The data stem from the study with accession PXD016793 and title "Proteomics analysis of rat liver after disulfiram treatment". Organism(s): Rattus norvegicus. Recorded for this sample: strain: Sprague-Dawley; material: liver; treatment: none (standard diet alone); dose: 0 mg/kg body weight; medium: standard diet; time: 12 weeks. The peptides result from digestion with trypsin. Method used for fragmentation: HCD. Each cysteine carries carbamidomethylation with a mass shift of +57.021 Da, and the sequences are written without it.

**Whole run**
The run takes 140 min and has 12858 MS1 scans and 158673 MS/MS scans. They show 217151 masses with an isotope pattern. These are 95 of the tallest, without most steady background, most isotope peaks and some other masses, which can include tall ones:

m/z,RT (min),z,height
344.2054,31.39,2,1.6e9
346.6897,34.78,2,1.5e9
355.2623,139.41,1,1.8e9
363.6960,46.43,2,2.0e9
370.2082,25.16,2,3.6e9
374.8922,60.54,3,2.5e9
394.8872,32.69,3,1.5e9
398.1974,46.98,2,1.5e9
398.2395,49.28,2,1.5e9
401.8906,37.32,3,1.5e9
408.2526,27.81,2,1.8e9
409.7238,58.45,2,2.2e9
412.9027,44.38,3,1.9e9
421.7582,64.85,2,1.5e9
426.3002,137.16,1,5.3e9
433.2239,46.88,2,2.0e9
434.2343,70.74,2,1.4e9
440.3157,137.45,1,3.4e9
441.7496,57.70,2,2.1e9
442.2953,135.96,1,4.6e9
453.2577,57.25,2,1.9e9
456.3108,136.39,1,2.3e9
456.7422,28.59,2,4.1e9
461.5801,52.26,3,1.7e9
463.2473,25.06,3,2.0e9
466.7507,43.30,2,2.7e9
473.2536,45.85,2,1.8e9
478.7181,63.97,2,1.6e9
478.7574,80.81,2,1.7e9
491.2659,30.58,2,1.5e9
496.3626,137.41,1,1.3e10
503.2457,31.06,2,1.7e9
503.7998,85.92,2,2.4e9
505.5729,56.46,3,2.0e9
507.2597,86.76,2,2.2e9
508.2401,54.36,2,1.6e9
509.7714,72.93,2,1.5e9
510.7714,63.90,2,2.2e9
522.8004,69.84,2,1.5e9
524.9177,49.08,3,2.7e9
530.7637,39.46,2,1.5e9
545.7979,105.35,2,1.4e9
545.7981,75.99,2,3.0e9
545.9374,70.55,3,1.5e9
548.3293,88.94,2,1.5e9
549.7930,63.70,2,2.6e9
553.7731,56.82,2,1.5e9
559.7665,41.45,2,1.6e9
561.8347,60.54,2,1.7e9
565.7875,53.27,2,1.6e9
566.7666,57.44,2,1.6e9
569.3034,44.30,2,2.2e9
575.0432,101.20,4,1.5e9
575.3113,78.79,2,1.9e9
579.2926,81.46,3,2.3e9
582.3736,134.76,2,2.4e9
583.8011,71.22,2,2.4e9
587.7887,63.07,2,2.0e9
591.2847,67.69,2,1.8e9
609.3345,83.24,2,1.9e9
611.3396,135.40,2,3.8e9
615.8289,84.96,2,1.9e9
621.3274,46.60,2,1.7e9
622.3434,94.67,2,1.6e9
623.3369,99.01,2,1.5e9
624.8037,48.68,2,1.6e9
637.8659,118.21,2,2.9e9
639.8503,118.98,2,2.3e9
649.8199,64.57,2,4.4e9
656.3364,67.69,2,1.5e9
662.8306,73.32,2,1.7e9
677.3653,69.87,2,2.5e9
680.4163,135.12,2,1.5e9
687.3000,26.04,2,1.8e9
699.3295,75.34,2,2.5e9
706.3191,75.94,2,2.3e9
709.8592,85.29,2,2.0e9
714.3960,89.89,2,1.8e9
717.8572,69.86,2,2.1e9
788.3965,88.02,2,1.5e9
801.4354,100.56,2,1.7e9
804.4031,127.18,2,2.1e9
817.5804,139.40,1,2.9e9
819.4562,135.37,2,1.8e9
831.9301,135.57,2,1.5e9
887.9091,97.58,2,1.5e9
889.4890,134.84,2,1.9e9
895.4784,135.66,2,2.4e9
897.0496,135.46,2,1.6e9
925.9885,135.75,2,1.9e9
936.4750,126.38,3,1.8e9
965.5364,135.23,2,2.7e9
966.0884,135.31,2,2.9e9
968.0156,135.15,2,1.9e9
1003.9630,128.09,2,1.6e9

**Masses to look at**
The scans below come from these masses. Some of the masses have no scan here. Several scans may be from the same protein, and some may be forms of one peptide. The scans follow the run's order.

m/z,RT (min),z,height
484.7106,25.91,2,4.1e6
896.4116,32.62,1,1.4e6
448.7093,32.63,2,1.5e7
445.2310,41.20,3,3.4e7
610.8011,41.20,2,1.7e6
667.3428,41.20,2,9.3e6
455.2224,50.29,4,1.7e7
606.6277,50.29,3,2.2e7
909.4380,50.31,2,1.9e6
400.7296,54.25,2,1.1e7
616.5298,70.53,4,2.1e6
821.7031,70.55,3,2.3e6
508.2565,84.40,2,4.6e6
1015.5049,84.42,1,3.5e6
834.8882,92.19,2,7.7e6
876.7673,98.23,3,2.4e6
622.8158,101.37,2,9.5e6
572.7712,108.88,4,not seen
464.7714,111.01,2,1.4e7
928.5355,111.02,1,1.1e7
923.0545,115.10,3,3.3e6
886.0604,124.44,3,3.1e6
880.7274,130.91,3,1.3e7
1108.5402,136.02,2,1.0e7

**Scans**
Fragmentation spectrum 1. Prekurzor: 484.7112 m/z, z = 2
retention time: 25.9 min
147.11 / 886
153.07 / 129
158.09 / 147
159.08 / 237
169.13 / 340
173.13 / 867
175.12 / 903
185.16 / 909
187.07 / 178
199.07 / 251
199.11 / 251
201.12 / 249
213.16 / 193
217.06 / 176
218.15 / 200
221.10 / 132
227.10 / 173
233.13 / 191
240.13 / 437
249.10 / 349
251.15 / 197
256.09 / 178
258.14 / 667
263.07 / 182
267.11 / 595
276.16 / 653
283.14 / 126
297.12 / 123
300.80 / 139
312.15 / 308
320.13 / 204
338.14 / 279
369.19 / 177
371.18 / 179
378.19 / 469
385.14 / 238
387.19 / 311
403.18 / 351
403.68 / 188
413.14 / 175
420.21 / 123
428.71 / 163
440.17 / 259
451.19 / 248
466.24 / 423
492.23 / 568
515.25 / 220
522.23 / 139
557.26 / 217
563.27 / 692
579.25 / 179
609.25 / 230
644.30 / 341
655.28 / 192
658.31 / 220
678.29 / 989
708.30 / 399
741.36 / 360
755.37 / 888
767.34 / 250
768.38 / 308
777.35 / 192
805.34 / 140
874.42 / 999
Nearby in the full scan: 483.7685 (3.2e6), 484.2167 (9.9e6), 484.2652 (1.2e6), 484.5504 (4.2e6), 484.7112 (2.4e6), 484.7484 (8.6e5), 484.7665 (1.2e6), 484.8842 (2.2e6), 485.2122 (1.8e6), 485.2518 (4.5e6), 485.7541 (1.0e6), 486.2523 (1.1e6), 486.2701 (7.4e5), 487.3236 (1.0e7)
Ions assigned: 175.12 -> y1 +R; 451.19 -> y3 +EM[+15.9949]; 579.25 -> y4 +Q; 708.30 -> y5 +E; 805.34 -> y6 +P; 403.18 -> y6(2+); 158.09 -> y1-17; 515.25 -> y4-64; 644.30 -> y5-64; 371.18 -> y6-64(2+); 233.13 -> a2
Candidate peptides: {"YPEQEM[+15.9949]R": 0.90}
From: Iodotyrosine deiodinase 1 (Iyd, Q5BK17)
Likely also present: VLPTHDASK [z=2] - 147.11 -> y1; 213.16 -> b2; 420.21 -> y4; 557.26 -> y5; 658.31 -> y6; 755.37 -> y7

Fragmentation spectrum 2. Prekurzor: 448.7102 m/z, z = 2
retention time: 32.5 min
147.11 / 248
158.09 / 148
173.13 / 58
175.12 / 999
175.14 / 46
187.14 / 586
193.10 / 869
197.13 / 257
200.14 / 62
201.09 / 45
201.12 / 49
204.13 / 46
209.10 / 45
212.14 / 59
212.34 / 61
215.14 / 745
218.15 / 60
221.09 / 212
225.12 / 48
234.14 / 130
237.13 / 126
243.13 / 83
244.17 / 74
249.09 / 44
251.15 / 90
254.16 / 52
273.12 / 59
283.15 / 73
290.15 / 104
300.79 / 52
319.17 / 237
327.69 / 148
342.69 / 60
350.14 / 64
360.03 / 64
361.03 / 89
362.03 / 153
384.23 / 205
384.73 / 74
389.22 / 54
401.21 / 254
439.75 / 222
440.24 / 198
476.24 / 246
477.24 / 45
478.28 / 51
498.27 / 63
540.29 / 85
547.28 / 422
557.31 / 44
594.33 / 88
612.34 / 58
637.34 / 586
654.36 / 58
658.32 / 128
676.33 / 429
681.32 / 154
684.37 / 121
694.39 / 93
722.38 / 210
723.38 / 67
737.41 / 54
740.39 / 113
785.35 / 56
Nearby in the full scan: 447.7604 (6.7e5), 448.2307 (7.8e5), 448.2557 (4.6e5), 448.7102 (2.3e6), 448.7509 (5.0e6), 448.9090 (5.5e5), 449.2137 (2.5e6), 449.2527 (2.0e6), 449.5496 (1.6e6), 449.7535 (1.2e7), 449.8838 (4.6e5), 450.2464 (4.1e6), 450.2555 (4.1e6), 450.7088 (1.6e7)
Ions assigned: 175.12 -> y1 +R; 290.15 -> y2 +D; 389.22 -> y3 +V; 476.24 -> y4 +S; 547.28 -> y5 +A; 676.33 -> y6 +E; 221.09 -> b2 +GY; 350.14 -> b3 +E; 158.09 -> y1-17; 273.12 -> y2-17; 658.32 -> y6-18; 193.10 -> a2
Candidate peptides: {"GYEASVDR": 0.99}
From: Protein-glutamine gamma-glutamyltransferase 2 (Tgm2, Q9WVJ6)

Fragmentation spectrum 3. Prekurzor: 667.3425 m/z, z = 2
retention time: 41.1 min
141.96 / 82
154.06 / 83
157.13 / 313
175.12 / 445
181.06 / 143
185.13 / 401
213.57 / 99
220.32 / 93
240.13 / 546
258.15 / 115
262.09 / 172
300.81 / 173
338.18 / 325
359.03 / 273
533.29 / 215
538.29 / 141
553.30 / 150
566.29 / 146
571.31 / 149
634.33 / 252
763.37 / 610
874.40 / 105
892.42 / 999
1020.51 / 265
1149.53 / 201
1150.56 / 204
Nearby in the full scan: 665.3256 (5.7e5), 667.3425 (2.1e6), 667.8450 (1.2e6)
Ions assigned: 175.12 -> y1 +R; 533.29 -> y5; 634.33 -> y6 +T; 763.37 -> y7 +E; 892.42 -> y8 +E; 1020.51 -> y9 +K; 185.13 -> b2 +LA; 571.31 -> b5 +EKE; 874.40 -> y8-18; 553.30 -> b5-18; 157.13 -> a2; 240.13 -> internal EK-18; 258.15 -> internal EK
Candidate peptides: {"LAEKEETGVAMR": 0.99}
From: Protein-glutamine gamma-glutamyltransferase 2 (Tgm2, Q9WVJ6)

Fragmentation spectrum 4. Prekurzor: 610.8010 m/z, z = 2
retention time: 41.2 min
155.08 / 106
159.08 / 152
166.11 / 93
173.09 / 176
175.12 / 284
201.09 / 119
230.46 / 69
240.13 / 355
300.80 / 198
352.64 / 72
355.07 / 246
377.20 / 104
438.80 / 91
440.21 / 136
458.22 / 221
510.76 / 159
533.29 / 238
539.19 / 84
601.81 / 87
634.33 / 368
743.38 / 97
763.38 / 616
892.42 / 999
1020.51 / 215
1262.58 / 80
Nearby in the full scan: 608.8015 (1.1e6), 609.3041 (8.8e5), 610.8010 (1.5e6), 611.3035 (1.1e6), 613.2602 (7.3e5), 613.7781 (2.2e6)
Relative to scan 3, the neutral mass is about 113.08 Da lighter. The two peak together, so the shorter may have broken off the longer in the ion source. Shared peaks include scan 3's y1, y5, y6, y7, y8 and y9. Shifted by that mass: scan 3's b5 to 458.22 (b4 here).
Ions assigned: 175.12 -> y1 +R; 377.20 -> y3 +AM; 533.29 -> y5 +GV; 634.33 -> y6 +T; 763.38 -> y7 +E; 892.42 -> y8 +E; 1020.51 -> y9 +K; 510.76 -> y9(2+); 201.09 -> b2 +AE; 458.22 -> b4 +KE; 440.21 -> b4-18; 173.09 -> a2; 159.08 -> internal TG
Candidate peptides: {"AEKEETGVAMR": 0.99}
From: Protein-glutamine gamma-glutamyltransferase 2 (Tgm2, Q9WVJ6)

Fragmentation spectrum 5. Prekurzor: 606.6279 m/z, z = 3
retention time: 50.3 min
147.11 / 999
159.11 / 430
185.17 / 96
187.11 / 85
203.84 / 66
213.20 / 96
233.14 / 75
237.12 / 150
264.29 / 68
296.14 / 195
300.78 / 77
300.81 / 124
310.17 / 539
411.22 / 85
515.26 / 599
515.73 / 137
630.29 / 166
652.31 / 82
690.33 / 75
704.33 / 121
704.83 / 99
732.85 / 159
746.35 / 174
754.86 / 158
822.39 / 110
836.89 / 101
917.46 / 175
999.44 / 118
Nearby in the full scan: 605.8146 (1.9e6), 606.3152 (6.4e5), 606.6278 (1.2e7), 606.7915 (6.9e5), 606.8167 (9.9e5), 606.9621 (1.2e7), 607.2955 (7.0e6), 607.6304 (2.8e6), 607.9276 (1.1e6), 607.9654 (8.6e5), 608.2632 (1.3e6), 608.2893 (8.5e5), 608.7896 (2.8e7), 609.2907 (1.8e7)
Ions assigned: 147.11 -> y1 +K; 310.17 -> y2 +Y; 411.22 -> y3 +T; 652.31 -> y10(2+); 187.11 -> b2 +SV; 515.26 -> b5 +GRD; 630.29 -> b6 +D; 515.73 -> b9(2+) +RED; 704.33 -> b12(2+) +ITY; 754.86 -> b13(2+) +T; 746.35 -> b13-17(2+); 159.11 -> a2
Candidate peptides: {"SVGRDDREDITYTYK": 0.99}
From: Protein-glutamine gamma-glutamyltransferase 2 (Tgm2, Q9WVJ6)

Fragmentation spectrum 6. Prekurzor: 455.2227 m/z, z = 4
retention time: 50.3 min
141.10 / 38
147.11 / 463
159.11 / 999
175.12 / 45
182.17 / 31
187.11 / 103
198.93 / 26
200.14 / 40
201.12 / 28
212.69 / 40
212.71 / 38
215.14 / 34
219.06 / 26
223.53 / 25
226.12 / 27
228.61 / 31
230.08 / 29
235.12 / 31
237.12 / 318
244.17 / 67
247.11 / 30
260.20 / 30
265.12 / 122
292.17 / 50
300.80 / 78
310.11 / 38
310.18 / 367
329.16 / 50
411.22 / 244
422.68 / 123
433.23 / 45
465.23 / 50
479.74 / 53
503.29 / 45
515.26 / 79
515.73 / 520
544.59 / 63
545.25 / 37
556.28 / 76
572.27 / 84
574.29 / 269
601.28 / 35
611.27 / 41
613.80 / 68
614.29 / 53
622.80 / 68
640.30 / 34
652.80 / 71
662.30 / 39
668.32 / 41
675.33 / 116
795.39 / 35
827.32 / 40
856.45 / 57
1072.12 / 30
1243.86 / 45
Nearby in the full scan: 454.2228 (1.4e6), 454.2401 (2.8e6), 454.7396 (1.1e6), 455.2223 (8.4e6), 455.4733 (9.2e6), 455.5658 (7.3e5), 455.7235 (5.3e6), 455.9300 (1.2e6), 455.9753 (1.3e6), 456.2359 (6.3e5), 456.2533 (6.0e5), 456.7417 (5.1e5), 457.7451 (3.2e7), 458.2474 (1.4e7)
Same neutral mass as scan 5, at another charge and at about the same time. Recurring here: scan 5's b2, b5, b9(2+), y1, y2 and y3.
Ions assigned: 147.11 -> y1 +K; 310.18 -> y2 +Y; 411.22 -> y3 +T; 574.29 -> y4 +Y; 675.33 -> y5 +T; 544.59 -> y13(3+); 187.11 -> b2 +SV; 515.26 -> b5 +GRD; 515.73 -> b9(2+); 572.27 -> b10(2+) +I; 622.80 -> b11(2+) +T; 556.28 -> y4-18; 226.12 -> b3-18; 613.80 -> b11-18(2+); 614.29 -> b11-17(2+); 159.11 -> a2; 215.14 -> internal IT; 237.12 -> internal TY-28; 247.11 -> internal TY-18; 265.12 -> internal TY; 329.16 -> internal GRD
Candidate peptides: {"SVGRDDREDITYTYK": 0.99}
From: Protein-glutamine gamma-glutamyltransferase 2 (Tgm2, Q9WVJ6)

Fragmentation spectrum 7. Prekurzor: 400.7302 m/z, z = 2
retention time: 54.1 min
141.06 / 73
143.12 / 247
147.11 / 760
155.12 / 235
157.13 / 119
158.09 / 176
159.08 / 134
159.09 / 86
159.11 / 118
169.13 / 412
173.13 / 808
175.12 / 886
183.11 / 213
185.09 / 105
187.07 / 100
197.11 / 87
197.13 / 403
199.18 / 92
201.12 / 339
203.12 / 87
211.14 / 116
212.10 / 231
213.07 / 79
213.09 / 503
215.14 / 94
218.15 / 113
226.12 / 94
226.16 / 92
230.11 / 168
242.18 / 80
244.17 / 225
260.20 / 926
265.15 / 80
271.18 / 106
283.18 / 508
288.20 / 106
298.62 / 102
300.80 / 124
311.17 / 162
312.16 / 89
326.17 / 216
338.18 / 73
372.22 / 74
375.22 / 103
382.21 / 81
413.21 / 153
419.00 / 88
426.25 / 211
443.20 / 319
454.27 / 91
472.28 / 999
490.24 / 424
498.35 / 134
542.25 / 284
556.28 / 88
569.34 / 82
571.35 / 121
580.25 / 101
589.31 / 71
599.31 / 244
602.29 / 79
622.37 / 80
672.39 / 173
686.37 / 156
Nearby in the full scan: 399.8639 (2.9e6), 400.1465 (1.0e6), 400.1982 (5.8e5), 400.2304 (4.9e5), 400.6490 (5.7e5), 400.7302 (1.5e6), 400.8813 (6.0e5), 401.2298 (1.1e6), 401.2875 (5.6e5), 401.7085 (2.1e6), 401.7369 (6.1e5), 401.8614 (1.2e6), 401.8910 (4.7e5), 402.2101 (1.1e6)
Ions assigned: 147.11 -> y1 +K; 260.20 -> y2 +L; 375.22 -> y3 +D; 472.28 -> y4 +P; 571.35 -> y5 +V; 672.39 -> y6 +T; 372.22 -> y7(2+) +A; 230.11 -> b3 +GAT; 242.18 -> y2-18; 454.27 -> y4-18; 212.10 -> b3-18; 311.17 -> b4-18; 326.17 -> internal PDL
Candidate peptides: {"GATVPDLK": 0.99}
From: Iodotyrosine deiodinase 1 (Iyd, Q5BK17)

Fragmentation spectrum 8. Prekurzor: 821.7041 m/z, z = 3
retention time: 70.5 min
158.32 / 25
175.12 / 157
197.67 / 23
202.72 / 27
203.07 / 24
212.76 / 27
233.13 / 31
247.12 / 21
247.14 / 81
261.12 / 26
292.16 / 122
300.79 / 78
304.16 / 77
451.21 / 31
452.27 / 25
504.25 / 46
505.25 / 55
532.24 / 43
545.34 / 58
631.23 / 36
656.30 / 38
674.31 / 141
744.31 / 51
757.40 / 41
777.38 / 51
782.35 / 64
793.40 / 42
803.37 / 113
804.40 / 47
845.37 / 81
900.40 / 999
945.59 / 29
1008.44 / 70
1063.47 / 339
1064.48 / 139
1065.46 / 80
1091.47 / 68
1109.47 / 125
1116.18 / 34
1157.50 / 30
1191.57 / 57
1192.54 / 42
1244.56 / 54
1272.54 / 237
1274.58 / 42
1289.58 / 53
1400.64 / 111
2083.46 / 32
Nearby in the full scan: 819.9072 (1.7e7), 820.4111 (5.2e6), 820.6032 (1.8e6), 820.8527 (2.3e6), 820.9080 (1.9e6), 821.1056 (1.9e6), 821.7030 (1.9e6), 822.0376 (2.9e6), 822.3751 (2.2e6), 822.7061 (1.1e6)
Ions assigned: 175.12 -> y1 +R; 304.16 -> y2 +E; 674.31 -> y6; 803.37 -> y7 +E; 900.40 -> y8 +P; 1063.47 -> y9 +Y; 532.24 -> y9(2+); 1191.57 -> y10 +K; 631.23 -> b5; 744.31 -> b6 +I; 845.37 -> b7 +T; 1008.44 -> b8 +Y; 1109.47 -> b9 +T; 1272.54 -> b10 +Y; 1400.64 -> b11 +K; 782.35 -> b12(2+) +Y; 656.30 -> y6-18; 1091.47 -> b9-18; 203.07 -> a2; 233.13 -> internal YP-28; 261.12 -> internal YP; 292.16 -> internal YK
Candidate peptides: {"DDREDITYTYKYPEGSPEER": 0.99}
From: Protein-glutamine gamma-glutamyltransferase 2 (Tgm2, Q9WVJ6)

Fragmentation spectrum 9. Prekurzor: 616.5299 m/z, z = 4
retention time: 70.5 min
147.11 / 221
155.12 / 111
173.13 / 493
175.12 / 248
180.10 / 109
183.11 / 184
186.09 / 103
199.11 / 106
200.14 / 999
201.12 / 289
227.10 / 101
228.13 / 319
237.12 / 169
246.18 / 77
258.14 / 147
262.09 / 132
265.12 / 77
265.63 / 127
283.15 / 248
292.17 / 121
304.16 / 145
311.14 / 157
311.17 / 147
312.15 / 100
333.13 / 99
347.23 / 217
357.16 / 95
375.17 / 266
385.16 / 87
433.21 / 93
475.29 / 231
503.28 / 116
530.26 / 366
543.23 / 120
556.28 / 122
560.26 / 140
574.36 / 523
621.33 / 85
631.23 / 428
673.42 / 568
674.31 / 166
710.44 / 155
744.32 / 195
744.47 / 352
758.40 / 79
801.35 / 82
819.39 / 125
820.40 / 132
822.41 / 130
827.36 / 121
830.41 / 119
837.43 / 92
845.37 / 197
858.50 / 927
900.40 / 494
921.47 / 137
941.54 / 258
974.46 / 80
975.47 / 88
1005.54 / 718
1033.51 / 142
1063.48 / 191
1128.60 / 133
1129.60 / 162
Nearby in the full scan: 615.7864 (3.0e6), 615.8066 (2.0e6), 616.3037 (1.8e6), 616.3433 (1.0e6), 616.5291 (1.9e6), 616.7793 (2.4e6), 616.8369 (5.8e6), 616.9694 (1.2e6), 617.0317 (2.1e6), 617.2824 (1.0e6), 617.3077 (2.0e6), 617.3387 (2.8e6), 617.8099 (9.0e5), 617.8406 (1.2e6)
The same neutral mass as scan 8, at another charge and at about the same time. Recurring here: scan 8's b5, b6, b7, y1, y2, y6, y8 and y9.
Ions assigned: 175.12 -> y1 +R; 304.16 -> y2 +E; 433.21 -> y3 +E; 530.26 -> y4 +P; 265.63 -> y4(2+); 674.31 -> y6 +GS; 900.40 -> y8 +PE; 1063.48 -> y9 +Y; 974.46 -> y16(2+); 631.23 -> b5; 744.32 -> b6 +I; 845.37 -> b7 +T; 801.35 -> y13-17(2+); 827.36 -> b7-18; 556.28 -> internal YTYK
Candidate peptides: {"DDREDITYTYKYPEGSPEER": 0.99}
From: Protein-glutamine gamma-glutamyltransferase 2 (Tgm2, Q9WVJ6)
Likely also present: NLM[+15.9949]NAVVQTVK [z=2] - 147.11 -> y1; 228.13 -> b2; 246.18 -> y2; 347.23 -> y3; 375.17 -> b3; 475.29 -> y4; 560.26 -> b5; 574.36 -> y5; 673.42 -> y6; 744.47 -> y7; 1005.54 -> y9

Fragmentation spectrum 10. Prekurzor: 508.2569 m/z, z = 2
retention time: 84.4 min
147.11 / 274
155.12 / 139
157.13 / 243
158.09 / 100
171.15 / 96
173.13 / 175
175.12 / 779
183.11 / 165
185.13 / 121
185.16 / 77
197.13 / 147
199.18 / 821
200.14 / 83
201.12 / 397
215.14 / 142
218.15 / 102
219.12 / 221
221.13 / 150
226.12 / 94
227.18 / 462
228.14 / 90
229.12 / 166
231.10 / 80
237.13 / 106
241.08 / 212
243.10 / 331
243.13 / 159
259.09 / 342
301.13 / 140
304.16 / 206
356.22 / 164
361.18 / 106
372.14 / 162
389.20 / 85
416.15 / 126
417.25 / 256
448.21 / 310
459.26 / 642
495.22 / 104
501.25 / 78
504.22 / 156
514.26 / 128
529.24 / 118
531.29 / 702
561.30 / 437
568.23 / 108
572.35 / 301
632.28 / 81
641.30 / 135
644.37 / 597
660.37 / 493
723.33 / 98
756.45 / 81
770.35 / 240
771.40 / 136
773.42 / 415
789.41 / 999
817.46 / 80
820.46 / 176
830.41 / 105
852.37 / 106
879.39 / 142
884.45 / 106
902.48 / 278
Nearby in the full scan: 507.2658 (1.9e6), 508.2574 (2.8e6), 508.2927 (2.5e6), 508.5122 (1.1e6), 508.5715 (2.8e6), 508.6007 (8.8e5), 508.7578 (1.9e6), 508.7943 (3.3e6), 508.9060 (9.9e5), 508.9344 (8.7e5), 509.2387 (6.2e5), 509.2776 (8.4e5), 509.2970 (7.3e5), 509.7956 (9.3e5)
Ions assigned: 175.12 -> y1 +R; 304.16 -> y2 +E; 417.25 -> y3 +L; 531.29 -> y4 +N; 644.37 -> y5 +L; 773.42 -> y6 +E; 243.10 -> b2 +[+42.0106]-AE; 372.14 -> b3 +E; 158.09 -> y1-17; 514.26 -> y4-17; 884.45 -> y7-18
Candidate peptides: {"[+42.0106]-AEELNLER": 0.99}
From: Protein-glutamine gamma-glutamyltransferase 2 (Tgm2, Q9WVJ6)
Likely also present: LLEVLSGER [z=2] - 227.18 -> b2; 356.22 -> b3; 361.18 -> y3; 448.21 -> y4; 561.30 -> y5; 660.37 -> y6; 789.41 -> y7

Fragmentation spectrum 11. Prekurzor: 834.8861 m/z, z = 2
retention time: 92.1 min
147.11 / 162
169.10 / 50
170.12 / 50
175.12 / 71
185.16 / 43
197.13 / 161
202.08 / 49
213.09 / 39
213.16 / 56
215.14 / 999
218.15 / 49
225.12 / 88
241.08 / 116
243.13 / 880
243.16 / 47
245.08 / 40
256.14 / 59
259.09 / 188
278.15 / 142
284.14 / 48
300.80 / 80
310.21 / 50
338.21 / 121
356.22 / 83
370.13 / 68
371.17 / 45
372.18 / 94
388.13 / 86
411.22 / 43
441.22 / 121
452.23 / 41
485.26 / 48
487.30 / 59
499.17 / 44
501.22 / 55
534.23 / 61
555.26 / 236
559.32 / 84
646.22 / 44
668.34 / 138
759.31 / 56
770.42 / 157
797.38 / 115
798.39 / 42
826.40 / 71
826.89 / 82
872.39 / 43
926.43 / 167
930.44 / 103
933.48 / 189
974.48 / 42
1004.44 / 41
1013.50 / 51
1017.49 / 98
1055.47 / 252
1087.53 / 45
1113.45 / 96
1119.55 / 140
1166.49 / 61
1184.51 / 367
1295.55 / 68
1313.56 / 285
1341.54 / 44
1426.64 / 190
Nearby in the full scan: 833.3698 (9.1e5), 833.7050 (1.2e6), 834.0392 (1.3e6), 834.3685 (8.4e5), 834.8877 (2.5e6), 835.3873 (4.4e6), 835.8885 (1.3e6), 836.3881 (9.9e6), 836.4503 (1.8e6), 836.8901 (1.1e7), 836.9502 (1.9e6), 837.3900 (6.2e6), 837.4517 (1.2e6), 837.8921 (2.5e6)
Ions assigned: 147.11 -> y1 +K; 278.15 -> y2 +M; 441.22 -> y3 +Y; 555.26 -> y4 +N; 668.34 -> y5 +I; 926.43 -> y7 +EE; 1055.47 -> y8 +E; 1184.51 -> y9 +E; 1313.56 -> y10 +E; 1426.64 -> y11 +I; 243.13 -> b2 +EI; 356.22 -> b3 +I; 485.26 -> b4 +E; 872.39 -> b7 +EEE; 1166.49 -> y9-18; 1295.55 -> y10-18; 225.12 -> b2-18; 338.21 -> b3-18; 215.14 -> a2; 241.08 -> internal EE-18; 259.09 -> internal EE; 370.13 -> internal EEE-18; 372.18 -> internal IEE; 388.13 -> internal EEE; 501.22 -> internal IEEE
Candidate peptides: {"EIIEEEEEINYMK": 0.99}
From: Iodotyrosine deiodinase 1 (Iyd, Q5BK17)

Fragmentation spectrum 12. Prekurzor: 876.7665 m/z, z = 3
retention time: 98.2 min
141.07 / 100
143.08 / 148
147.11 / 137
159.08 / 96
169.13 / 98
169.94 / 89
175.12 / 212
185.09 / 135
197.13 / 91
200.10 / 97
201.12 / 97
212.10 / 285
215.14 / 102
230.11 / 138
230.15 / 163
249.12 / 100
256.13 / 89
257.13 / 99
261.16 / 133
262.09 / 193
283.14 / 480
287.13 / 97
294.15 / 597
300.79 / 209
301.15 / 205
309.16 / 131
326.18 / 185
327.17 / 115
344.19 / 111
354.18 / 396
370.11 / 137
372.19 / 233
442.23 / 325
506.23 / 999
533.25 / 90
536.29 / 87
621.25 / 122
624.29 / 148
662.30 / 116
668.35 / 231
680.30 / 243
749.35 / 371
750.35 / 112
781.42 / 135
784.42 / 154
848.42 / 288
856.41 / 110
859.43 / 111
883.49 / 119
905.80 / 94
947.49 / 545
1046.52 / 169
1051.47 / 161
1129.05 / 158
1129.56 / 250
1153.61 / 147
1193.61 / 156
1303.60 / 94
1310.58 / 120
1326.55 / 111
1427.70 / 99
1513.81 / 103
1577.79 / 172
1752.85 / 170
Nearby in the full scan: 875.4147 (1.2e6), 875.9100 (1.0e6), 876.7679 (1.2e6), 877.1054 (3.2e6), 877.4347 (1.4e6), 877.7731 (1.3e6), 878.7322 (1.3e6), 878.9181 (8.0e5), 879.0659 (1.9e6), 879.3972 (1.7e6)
Ions assigned: 147.11 -> y1 +K; 294.15 -> y2 +M[+15.9949]; 506.23 -> y4 +PD; 621.25 -> y5 +D; 749.35 -> y6 +K; 848.42 -> y7 +V; 947.49 -> y8 +V; 1129.05 -> y20(2+); 143.08 -> b2 +AA; 200.10 -> b3 +G; 301.15 -> b4 +T; 372.19 -> b5 +A; 1051.47 -> b12; 230.15 -> y2-64; 442.23 -> y4-64; 784.42 -> y7-64; 883.49 -> y8-64; 1513.81 -> y13-64; 283.14 -> b4-18; 354.18 -> b5-18; 344.19 -> a5; 141.07 -> internal GT-18; 159.08 -> internal GT; 185.09 -> internal PS; 212.10 -> internal AGT-18; 230.11 -> internal AGT; 249.12 -> internal TF; 256.13 -> internal APS; 327.17 -> internal GTAP; 1129.56 -> y20(2+) M+1
Candidate peptides: {"AAGTAPSGAHTEPWTFVVVKDPDM[+15.9949]K": 0.99}
From: Iodotyrosine deiodinase 1 (Iyd, Q5BK17)

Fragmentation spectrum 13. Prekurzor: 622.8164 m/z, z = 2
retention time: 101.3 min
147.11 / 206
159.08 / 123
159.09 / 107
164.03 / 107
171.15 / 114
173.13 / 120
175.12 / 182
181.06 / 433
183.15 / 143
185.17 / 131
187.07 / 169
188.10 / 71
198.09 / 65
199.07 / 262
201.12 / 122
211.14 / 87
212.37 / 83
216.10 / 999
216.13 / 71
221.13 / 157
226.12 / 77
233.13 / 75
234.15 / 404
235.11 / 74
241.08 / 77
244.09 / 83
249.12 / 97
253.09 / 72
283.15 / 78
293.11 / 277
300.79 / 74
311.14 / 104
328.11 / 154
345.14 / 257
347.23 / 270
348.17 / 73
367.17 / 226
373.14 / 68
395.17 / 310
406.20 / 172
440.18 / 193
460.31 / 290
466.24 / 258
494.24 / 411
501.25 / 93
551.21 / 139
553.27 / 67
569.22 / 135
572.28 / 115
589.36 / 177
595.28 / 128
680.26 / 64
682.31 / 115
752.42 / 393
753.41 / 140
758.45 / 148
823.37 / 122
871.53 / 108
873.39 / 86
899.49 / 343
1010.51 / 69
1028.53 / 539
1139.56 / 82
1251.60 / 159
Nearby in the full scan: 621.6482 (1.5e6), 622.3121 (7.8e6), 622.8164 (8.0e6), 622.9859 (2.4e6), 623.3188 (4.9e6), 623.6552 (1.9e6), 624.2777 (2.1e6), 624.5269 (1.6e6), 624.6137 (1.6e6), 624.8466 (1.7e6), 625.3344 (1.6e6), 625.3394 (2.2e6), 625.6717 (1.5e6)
Ions assigned: 147.11 -> y1 +K; 234.15 -> y2 +S; 347.23 -> y3 +L; 460.31 -> y4 +L; 589.36 -> y5 +E; 752.42 -> y6 +Y; 899.49 -> y7 +F; 1028.53 -> y8 +E; 216.10 -> b2 +SQ; 345.14 -> b3 +E; 216.13 -> y2-18; 1139.56 -> y9-17; 198.09 -> b2-18; 199.07 -> b2-17; 328.11 -> b3-17; 188.10 -> a2; 173.13 -> internal LS-28; 201.12 -> internal LS; 283.15 -> internal FY-28; 293.11 -> internal YE; 311.14 -> internal FY; 406.20 -> internal YEL; 440.18 -> internal EFY; 553.27 -> internal FYEL; 569.22 -> internal EFYE
Candidate peptides: {"SQEFYELLSK isolated at M+1": 0.99}
From: Iodotyrosine deiodinase 1 (Iyd, Q5BK17)

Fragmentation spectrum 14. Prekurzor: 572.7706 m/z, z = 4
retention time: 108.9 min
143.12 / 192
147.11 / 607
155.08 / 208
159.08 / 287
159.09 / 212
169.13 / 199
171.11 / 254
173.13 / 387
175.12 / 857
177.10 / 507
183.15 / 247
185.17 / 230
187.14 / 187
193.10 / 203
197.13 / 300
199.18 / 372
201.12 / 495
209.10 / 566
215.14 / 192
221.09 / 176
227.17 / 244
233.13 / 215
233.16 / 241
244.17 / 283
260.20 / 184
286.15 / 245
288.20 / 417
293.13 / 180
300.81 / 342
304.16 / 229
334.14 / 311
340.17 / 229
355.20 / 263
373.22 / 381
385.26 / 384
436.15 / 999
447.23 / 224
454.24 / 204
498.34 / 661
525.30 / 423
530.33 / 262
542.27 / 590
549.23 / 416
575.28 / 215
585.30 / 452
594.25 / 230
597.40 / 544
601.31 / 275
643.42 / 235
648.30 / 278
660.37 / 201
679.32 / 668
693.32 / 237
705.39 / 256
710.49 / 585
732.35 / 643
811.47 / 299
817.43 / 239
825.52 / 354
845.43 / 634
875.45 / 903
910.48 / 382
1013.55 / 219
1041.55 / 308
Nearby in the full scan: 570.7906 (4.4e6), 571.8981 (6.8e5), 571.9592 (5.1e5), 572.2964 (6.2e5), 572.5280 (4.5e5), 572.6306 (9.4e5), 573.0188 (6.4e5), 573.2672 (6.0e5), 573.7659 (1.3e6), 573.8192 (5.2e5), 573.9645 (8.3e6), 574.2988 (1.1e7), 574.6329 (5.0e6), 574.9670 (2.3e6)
Ions assigned: -
Candidate peptides: none found

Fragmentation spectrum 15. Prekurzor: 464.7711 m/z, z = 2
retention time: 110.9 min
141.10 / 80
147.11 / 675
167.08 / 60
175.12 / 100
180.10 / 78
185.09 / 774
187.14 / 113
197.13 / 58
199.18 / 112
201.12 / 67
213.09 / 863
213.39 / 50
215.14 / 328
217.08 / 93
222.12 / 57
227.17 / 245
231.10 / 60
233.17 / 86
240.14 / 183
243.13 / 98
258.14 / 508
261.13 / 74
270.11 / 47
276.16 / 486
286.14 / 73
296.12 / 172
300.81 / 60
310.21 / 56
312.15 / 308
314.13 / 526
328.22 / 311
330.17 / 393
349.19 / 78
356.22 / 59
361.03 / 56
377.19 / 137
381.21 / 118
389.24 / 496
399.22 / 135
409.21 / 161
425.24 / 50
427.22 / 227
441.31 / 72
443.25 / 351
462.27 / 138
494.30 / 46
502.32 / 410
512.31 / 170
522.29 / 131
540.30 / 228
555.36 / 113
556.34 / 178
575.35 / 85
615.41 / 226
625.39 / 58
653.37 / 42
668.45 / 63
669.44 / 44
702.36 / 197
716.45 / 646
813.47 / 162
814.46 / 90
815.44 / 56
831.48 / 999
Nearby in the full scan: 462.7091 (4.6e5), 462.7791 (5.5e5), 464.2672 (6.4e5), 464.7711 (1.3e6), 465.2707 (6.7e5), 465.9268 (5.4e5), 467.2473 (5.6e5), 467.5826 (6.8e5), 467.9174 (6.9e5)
Ions assigned: 147.11 -> y1 +K; 389.24 -> y3 +EI; 502.32 -> y4 +L; 615.41 -> y5 +I; 831.48 -> y7 +SE; 185.09 -> b2 +PS; 314.13 -> b3 +E; 427.22 -> b4 +I; 540.30 -> b5 +L; 813.47 -> y7-18; 814.46 -> y7-17; 167.08 -> b2-18; 296.12 -> b3-18; 409.21 -> b4-18; 522.29 -> b5-18; 286.14 -> a3; 399.22 -> a4; 512.31 -> a5; 199.18 -> internal IL-28; 215.14 -> internal EI-28; 217.08 -> internal SE; 227.17 -> internal IL; 243.13 -> internal EI; 312.15 -> internal SEI-18; 330.17 -> internal SEI; 356.22 -> internal EIL; 443.25 -> internal SEIL
Candidate peptides: {"PSEILEIK": 0.90}

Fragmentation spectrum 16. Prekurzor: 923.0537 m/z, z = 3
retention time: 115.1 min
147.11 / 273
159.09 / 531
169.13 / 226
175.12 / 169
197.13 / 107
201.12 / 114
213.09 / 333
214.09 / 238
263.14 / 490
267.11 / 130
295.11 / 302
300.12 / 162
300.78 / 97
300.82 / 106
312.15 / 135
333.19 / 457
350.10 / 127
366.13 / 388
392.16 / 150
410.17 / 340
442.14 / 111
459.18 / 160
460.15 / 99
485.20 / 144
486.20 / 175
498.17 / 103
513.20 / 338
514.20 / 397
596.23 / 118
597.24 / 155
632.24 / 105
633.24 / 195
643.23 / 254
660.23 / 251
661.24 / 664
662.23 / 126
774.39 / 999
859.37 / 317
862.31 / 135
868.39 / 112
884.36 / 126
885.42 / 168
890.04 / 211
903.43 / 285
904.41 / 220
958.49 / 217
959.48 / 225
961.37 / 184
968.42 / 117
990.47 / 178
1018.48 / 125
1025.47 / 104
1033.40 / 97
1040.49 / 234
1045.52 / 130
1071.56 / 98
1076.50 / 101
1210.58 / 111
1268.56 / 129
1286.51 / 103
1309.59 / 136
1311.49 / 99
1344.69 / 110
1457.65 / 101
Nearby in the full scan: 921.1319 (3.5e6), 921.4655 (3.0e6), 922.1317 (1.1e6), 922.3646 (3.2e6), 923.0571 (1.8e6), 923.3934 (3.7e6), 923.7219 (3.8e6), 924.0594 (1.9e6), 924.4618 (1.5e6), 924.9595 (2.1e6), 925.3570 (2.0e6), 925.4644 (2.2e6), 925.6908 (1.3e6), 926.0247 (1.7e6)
Ions assigned: 147.11 -> y1 +K; 333.19 -> y2 +W; 774.39 -> y6; 903.43 -> y7 +E; 1040.49 -> y8 +H; 1210.58 -> y10 +GL; 1457.65 -> y12 +SC; 968.42 -> y16(2+); 197.13 -> b2 +VP; 312.15 -> b3 +D; 961.37 -> b8; 885.42 -> y7-18; 169.13 -> a2; 300.12 -> internal PDS; 460.15 -> internal PDSC; 159.09 -> Imm-W
Candidate peptides: {"VPDSCCLEFSDSCGLHEPGTWWK": 0.90}
From: Tetraspanin-4 (Tspan4, A0A8I5Y7S7)

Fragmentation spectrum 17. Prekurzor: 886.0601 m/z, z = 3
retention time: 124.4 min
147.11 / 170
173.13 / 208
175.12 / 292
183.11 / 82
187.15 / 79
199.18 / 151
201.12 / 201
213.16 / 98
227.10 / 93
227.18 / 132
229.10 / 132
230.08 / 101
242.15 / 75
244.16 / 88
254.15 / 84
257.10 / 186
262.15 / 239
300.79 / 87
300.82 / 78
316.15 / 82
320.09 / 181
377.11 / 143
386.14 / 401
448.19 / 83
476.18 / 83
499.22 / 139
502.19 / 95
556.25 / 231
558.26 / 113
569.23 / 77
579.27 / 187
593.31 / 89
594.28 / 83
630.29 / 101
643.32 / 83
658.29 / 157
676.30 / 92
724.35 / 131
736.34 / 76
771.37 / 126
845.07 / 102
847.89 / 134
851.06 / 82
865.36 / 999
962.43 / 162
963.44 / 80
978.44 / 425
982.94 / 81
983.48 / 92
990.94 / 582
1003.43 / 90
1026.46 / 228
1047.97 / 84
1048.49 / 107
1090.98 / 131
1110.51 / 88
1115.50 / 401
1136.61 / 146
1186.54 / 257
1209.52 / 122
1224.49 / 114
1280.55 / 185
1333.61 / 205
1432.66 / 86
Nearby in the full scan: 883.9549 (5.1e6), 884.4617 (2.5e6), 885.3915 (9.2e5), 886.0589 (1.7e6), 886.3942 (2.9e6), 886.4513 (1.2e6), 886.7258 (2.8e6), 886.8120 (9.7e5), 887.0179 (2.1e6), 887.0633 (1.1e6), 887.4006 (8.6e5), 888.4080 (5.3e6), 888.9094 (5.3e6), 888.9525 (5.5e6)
Ions assigned: 175.12 -> y1 +R; 262.15 -> y2 +S; 579.27 -> y5 +TSE; 865.36 -> y8 +GND; 978.44 -> y9 +I; 1115.50 -> y10 +H; 558.26 -> y10(2+); 1186.54 -> y11 +A; 1333.61 -> y12 +F; 1432.66 -> y13 +V; 847.89 -> y15(2+) +FD; 962.43 -> y17(2+) +ND; 990.94 -> y18(2+) +G; 1090.98 -> y20(2+) +SL; 476.18 -> b5; 676.30 -> b7 +SL; 1224.49 -> b12; 658.29 -> b7-18; 173.13 -> internal SL-28; 183.11 -> internal SL-18; 201.12 -> internal SL; 230.08 -> internal ND; 320.09 -> internal DGM[+15.9949]; 377.11 -> internal GDGM[+15.9949]
Candidate peptides: {"VGDGM[+15.9949]SLGNDFDVFAHIGNDTSESR": 0.99}
From: Protein-glutamine gamma-glutamyltransferase 2 (Tgm2, Q9WVJ6)

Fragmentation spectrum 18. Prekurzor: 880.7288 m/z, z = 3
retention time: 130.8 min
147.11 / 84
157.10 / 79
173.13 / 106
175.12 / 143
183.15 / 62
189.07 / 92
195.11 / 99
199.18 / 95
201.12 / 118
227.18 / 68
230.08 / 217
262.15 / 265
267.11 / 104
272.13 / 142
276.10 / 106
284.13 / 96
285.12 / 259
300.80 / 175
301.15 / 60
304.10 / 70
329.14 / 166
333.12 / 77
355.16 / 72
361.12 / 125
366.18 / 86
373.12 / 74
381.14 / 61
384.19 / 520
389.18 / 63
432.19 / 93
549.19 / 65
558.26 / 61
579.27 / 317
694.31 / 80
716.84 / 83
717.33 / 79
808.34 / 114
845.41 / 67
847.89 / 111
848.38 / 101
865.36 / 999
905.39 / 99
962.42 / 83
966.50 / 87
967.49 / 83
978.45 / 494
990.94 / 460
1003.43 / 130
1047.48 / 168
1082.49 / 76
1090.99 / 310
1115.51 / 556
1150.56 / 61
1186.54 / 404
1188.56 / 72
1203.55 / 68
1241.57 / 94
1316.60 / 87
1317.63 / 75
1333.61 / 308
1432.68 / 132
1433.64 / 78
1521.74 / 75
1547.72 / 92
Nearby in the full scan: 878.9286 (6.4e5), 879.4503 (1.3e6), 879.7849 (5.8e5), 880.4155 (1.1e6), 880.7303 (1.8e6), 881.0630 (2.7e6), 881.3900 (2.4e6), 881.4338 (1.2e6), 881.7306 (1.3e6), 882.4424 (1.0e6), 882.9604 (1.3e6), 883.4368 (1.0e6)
Compared with scan 17, the neutral mass is about 15.99 Da lighter. The peaks in common include that scan's y10(2+), y11, y12, y13, y15(2+), y17(2+), y18(2+) and y20(2+).
Ions assigned: 175.12 -> y1 +R; 262.15 -> y2 +S; 579.27 -> y5 +TSE; 694.31 -> y6 +D; 808.34 -> y7 +N; 865.36 -> y8 +G; 978.45 -> y9 +I; 1115.51 -> y10 +H; 558.26 -> y10(2+); 1186.54 -> y11 +A; 1333.61 -> y12 +F; 1432.68 -> y13 +V; 716.84 -> y13(2+); 1547.72 -> y14 +D; 847.89 -> y15(2+) +F; 905.39 -> y16(2+) +D; 962.42 -> y17(2+) +N; 990.94 -> y18(2+) +G; 1047.48 -> y19(2+) +L; 1090.99 -> y20(2+) +S; 157.10 -> b2 +VG; 272.13 -> b3 +D; 329.14 -> b4 +G; 717.33 -> b8; 1316.60 -> y12-17; 1082.49 -> y20-17(2+); 301.15 -> a4; 173.13 -> internal SL-28; 189.07 -> internal GM; 201.12 -> internal SL; 230.08 -> internal ND; 276.10 -> internal GMS; 304.10 -> internal DGM; 361.12 -> internal GDGM; 389.18 -> internal GMSL
Candidate peptides: {"VGDGMSLGNDFDVFAHIGNDTSESR": 0.99}
From: Protein-glutamine gamma-glutamyltransferase 2 (Tgm2, Q9WVJ6)

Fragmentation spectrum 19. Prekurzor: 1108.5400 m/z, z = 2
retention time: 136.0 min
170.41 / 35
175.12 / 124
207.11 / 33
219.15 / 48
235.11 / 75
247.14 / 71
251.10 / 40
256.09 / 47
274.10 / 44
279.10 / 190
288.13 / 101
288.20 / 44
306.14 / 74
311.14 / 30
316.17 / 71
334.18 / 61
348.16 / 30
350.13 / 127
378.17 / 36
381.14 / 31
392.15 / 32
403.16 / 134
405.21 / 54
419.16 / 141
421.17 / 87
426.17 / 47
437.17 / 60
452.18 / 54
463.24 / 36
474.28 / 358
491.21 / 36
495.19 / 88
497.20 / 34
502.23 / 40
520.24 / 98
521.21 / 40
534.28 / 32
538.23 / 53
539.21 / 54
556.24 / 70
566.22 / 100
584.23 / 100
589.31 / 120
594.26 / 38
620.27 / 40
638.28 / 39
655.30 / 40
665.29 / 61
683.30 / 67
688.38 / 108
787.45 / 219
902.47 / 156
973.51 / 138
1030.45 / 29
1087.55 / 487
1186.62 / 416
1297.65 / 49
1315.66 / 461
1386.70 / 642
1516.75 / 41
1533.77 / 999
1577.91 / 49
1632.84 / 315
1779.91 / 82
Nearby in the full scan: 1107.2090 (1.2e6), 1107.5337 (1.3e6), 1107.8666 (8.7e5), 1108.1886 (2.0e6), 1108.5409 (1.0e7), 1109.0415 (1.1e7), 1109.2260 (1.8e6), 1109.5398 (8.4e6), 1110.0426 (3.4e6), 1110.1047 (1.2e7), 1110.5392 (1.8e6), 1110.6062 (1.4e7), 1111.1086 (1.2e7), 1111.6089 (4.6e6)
Ions assigned: 175.12 -> y1 +R; 288.20 -> y2 +I; 474.28 -> y3 +W; 589.31 -> y4 +D; 688.38 -> y5 +V; 787.45 -> y6 +V; 902.47 -> y7 +D; 973.51 -> y8 +A; 1087.55 -> y9 +N; 1186.62 -> y10 +V; 1315.66 -> y11 +E; 1386.70 -> y12 +A; 1533.77 -> y13 +F; 1632.84 -> y14 +V; 1779.91 -> y15 +F; 279.10 -> b2 +YD; 350.13 -> b3 +A; 437.17 -> b4 +S; 584.23 -> b5 +F; 683.30 -> b6 +V; 1030.45 -> b9 +FAE; 1297.65 -> y11-18; 1516.75 -> y13-17; 419.16 -> b4-18; 566.22 -> b5-18; 665.29 -> b6-18; 251.10 -> a2; 556.24 -> a5; 655.30 -> a6; 207.11 -> internal SF-28; 219.15 -> internal FV-28; 235.11 -> internal SF; 247.14 -> internal FV; 256.09 -> internal DAS-18; 274.10 -> internal DAS; 288.13 -> internal ASF-18; 306.14 -> internal ASF; 316.17 -> internal SFV-18; 334.18 -> internal SFV; 348.16 -> internal FAE; 405.21 -> internal ASFV; 421.17 -> internal DASF
Candidate peptides: {"YDASFVFAEVNADVVDWIR": 0.99}
From: Protein-glutamine gamma-glutamyltransferase 2 (Tgm2, Q9WVJ6)

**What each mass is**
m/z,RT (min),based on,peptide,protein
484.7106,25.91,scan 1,YPEQEM[+15.9949]R,Iyd
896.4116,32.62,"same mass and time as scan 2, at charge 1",GYEASVDR,Tgm2
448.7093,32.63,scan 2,GYEASVDR,Tgm2
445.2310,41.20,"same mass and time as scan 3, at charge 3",LAEKEETGVAMR,Tgm2
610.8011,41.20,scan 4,AEKEETGVAMR,Tgm2
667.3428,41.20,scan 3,LAEKEETGVAMR,Tgm2
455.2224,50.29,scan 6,SVGRDDREDITYTYK,Tgm2
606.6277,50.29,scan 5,SVGRDDREDITYTYK,Tgm2
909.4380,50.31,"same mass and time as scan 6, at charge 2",SVGRDDREDITYTYK,Tgm2
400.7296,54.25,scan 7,GATVPDLK,Iyd
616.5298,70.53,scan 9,DDREDITYTYKYPEGSPEER,Tgm2
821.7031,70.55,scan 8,DDREDITYTYKYPEGSPEER,Tgm2
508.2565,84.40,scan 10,[+42.0106]-AEELNLER,Tgm2
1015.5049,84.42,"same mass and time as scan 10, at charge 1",[+42.0106]-AEELNLER,Tgm2
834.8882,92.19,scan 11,EIIEEEEEINYMK,Iyd
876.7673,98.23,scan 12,AAGTAPSGAHTEPWTFVVVKDPDM[+15.9949]K,Iyd
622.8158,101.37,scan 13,SQEFYELLSK isolated at M+1,Iyd
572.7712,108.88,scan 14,not assigned,-
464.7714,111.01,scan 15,PSEILEIK,-
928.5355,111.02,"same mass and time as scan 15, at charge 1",PSEILEIK,-
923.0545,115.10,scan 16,VPDSCCLEFSDSCGLHEPGTWWK,Tspan4
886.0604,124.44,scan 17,VGDGM[+15.9949]SLGNDFDVFAHIGNDTSESR,Tgm2
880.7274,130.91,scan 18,VGDGMSLGNDFDVFAHIGNDTSESR,Tgm2
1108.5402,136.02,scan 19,YDASFVFAEVNADVVDWIR,Tgm2

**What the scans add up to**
- Scans 1, 7, 11, 12 and 13: 5 peptides of Iodotyrosine deiodinase 1 (Iyd, Q5BK17). These scans cover residues 77-83, 86-95, 118-142, 147-159 and 267-274 of its 285 residues.
- Scans 2, 3, 4, 5, 6, 8, 9, 10, 17, 18 and 19: 8 peptides of Protein-glutamine gamma-glutamyltransferase 2 (Tgm2, Q9WVJ6). These scans cover residues 2-9, 49-56, 388-406, 430-453, 465-476 and 479-503 of its 686 residues.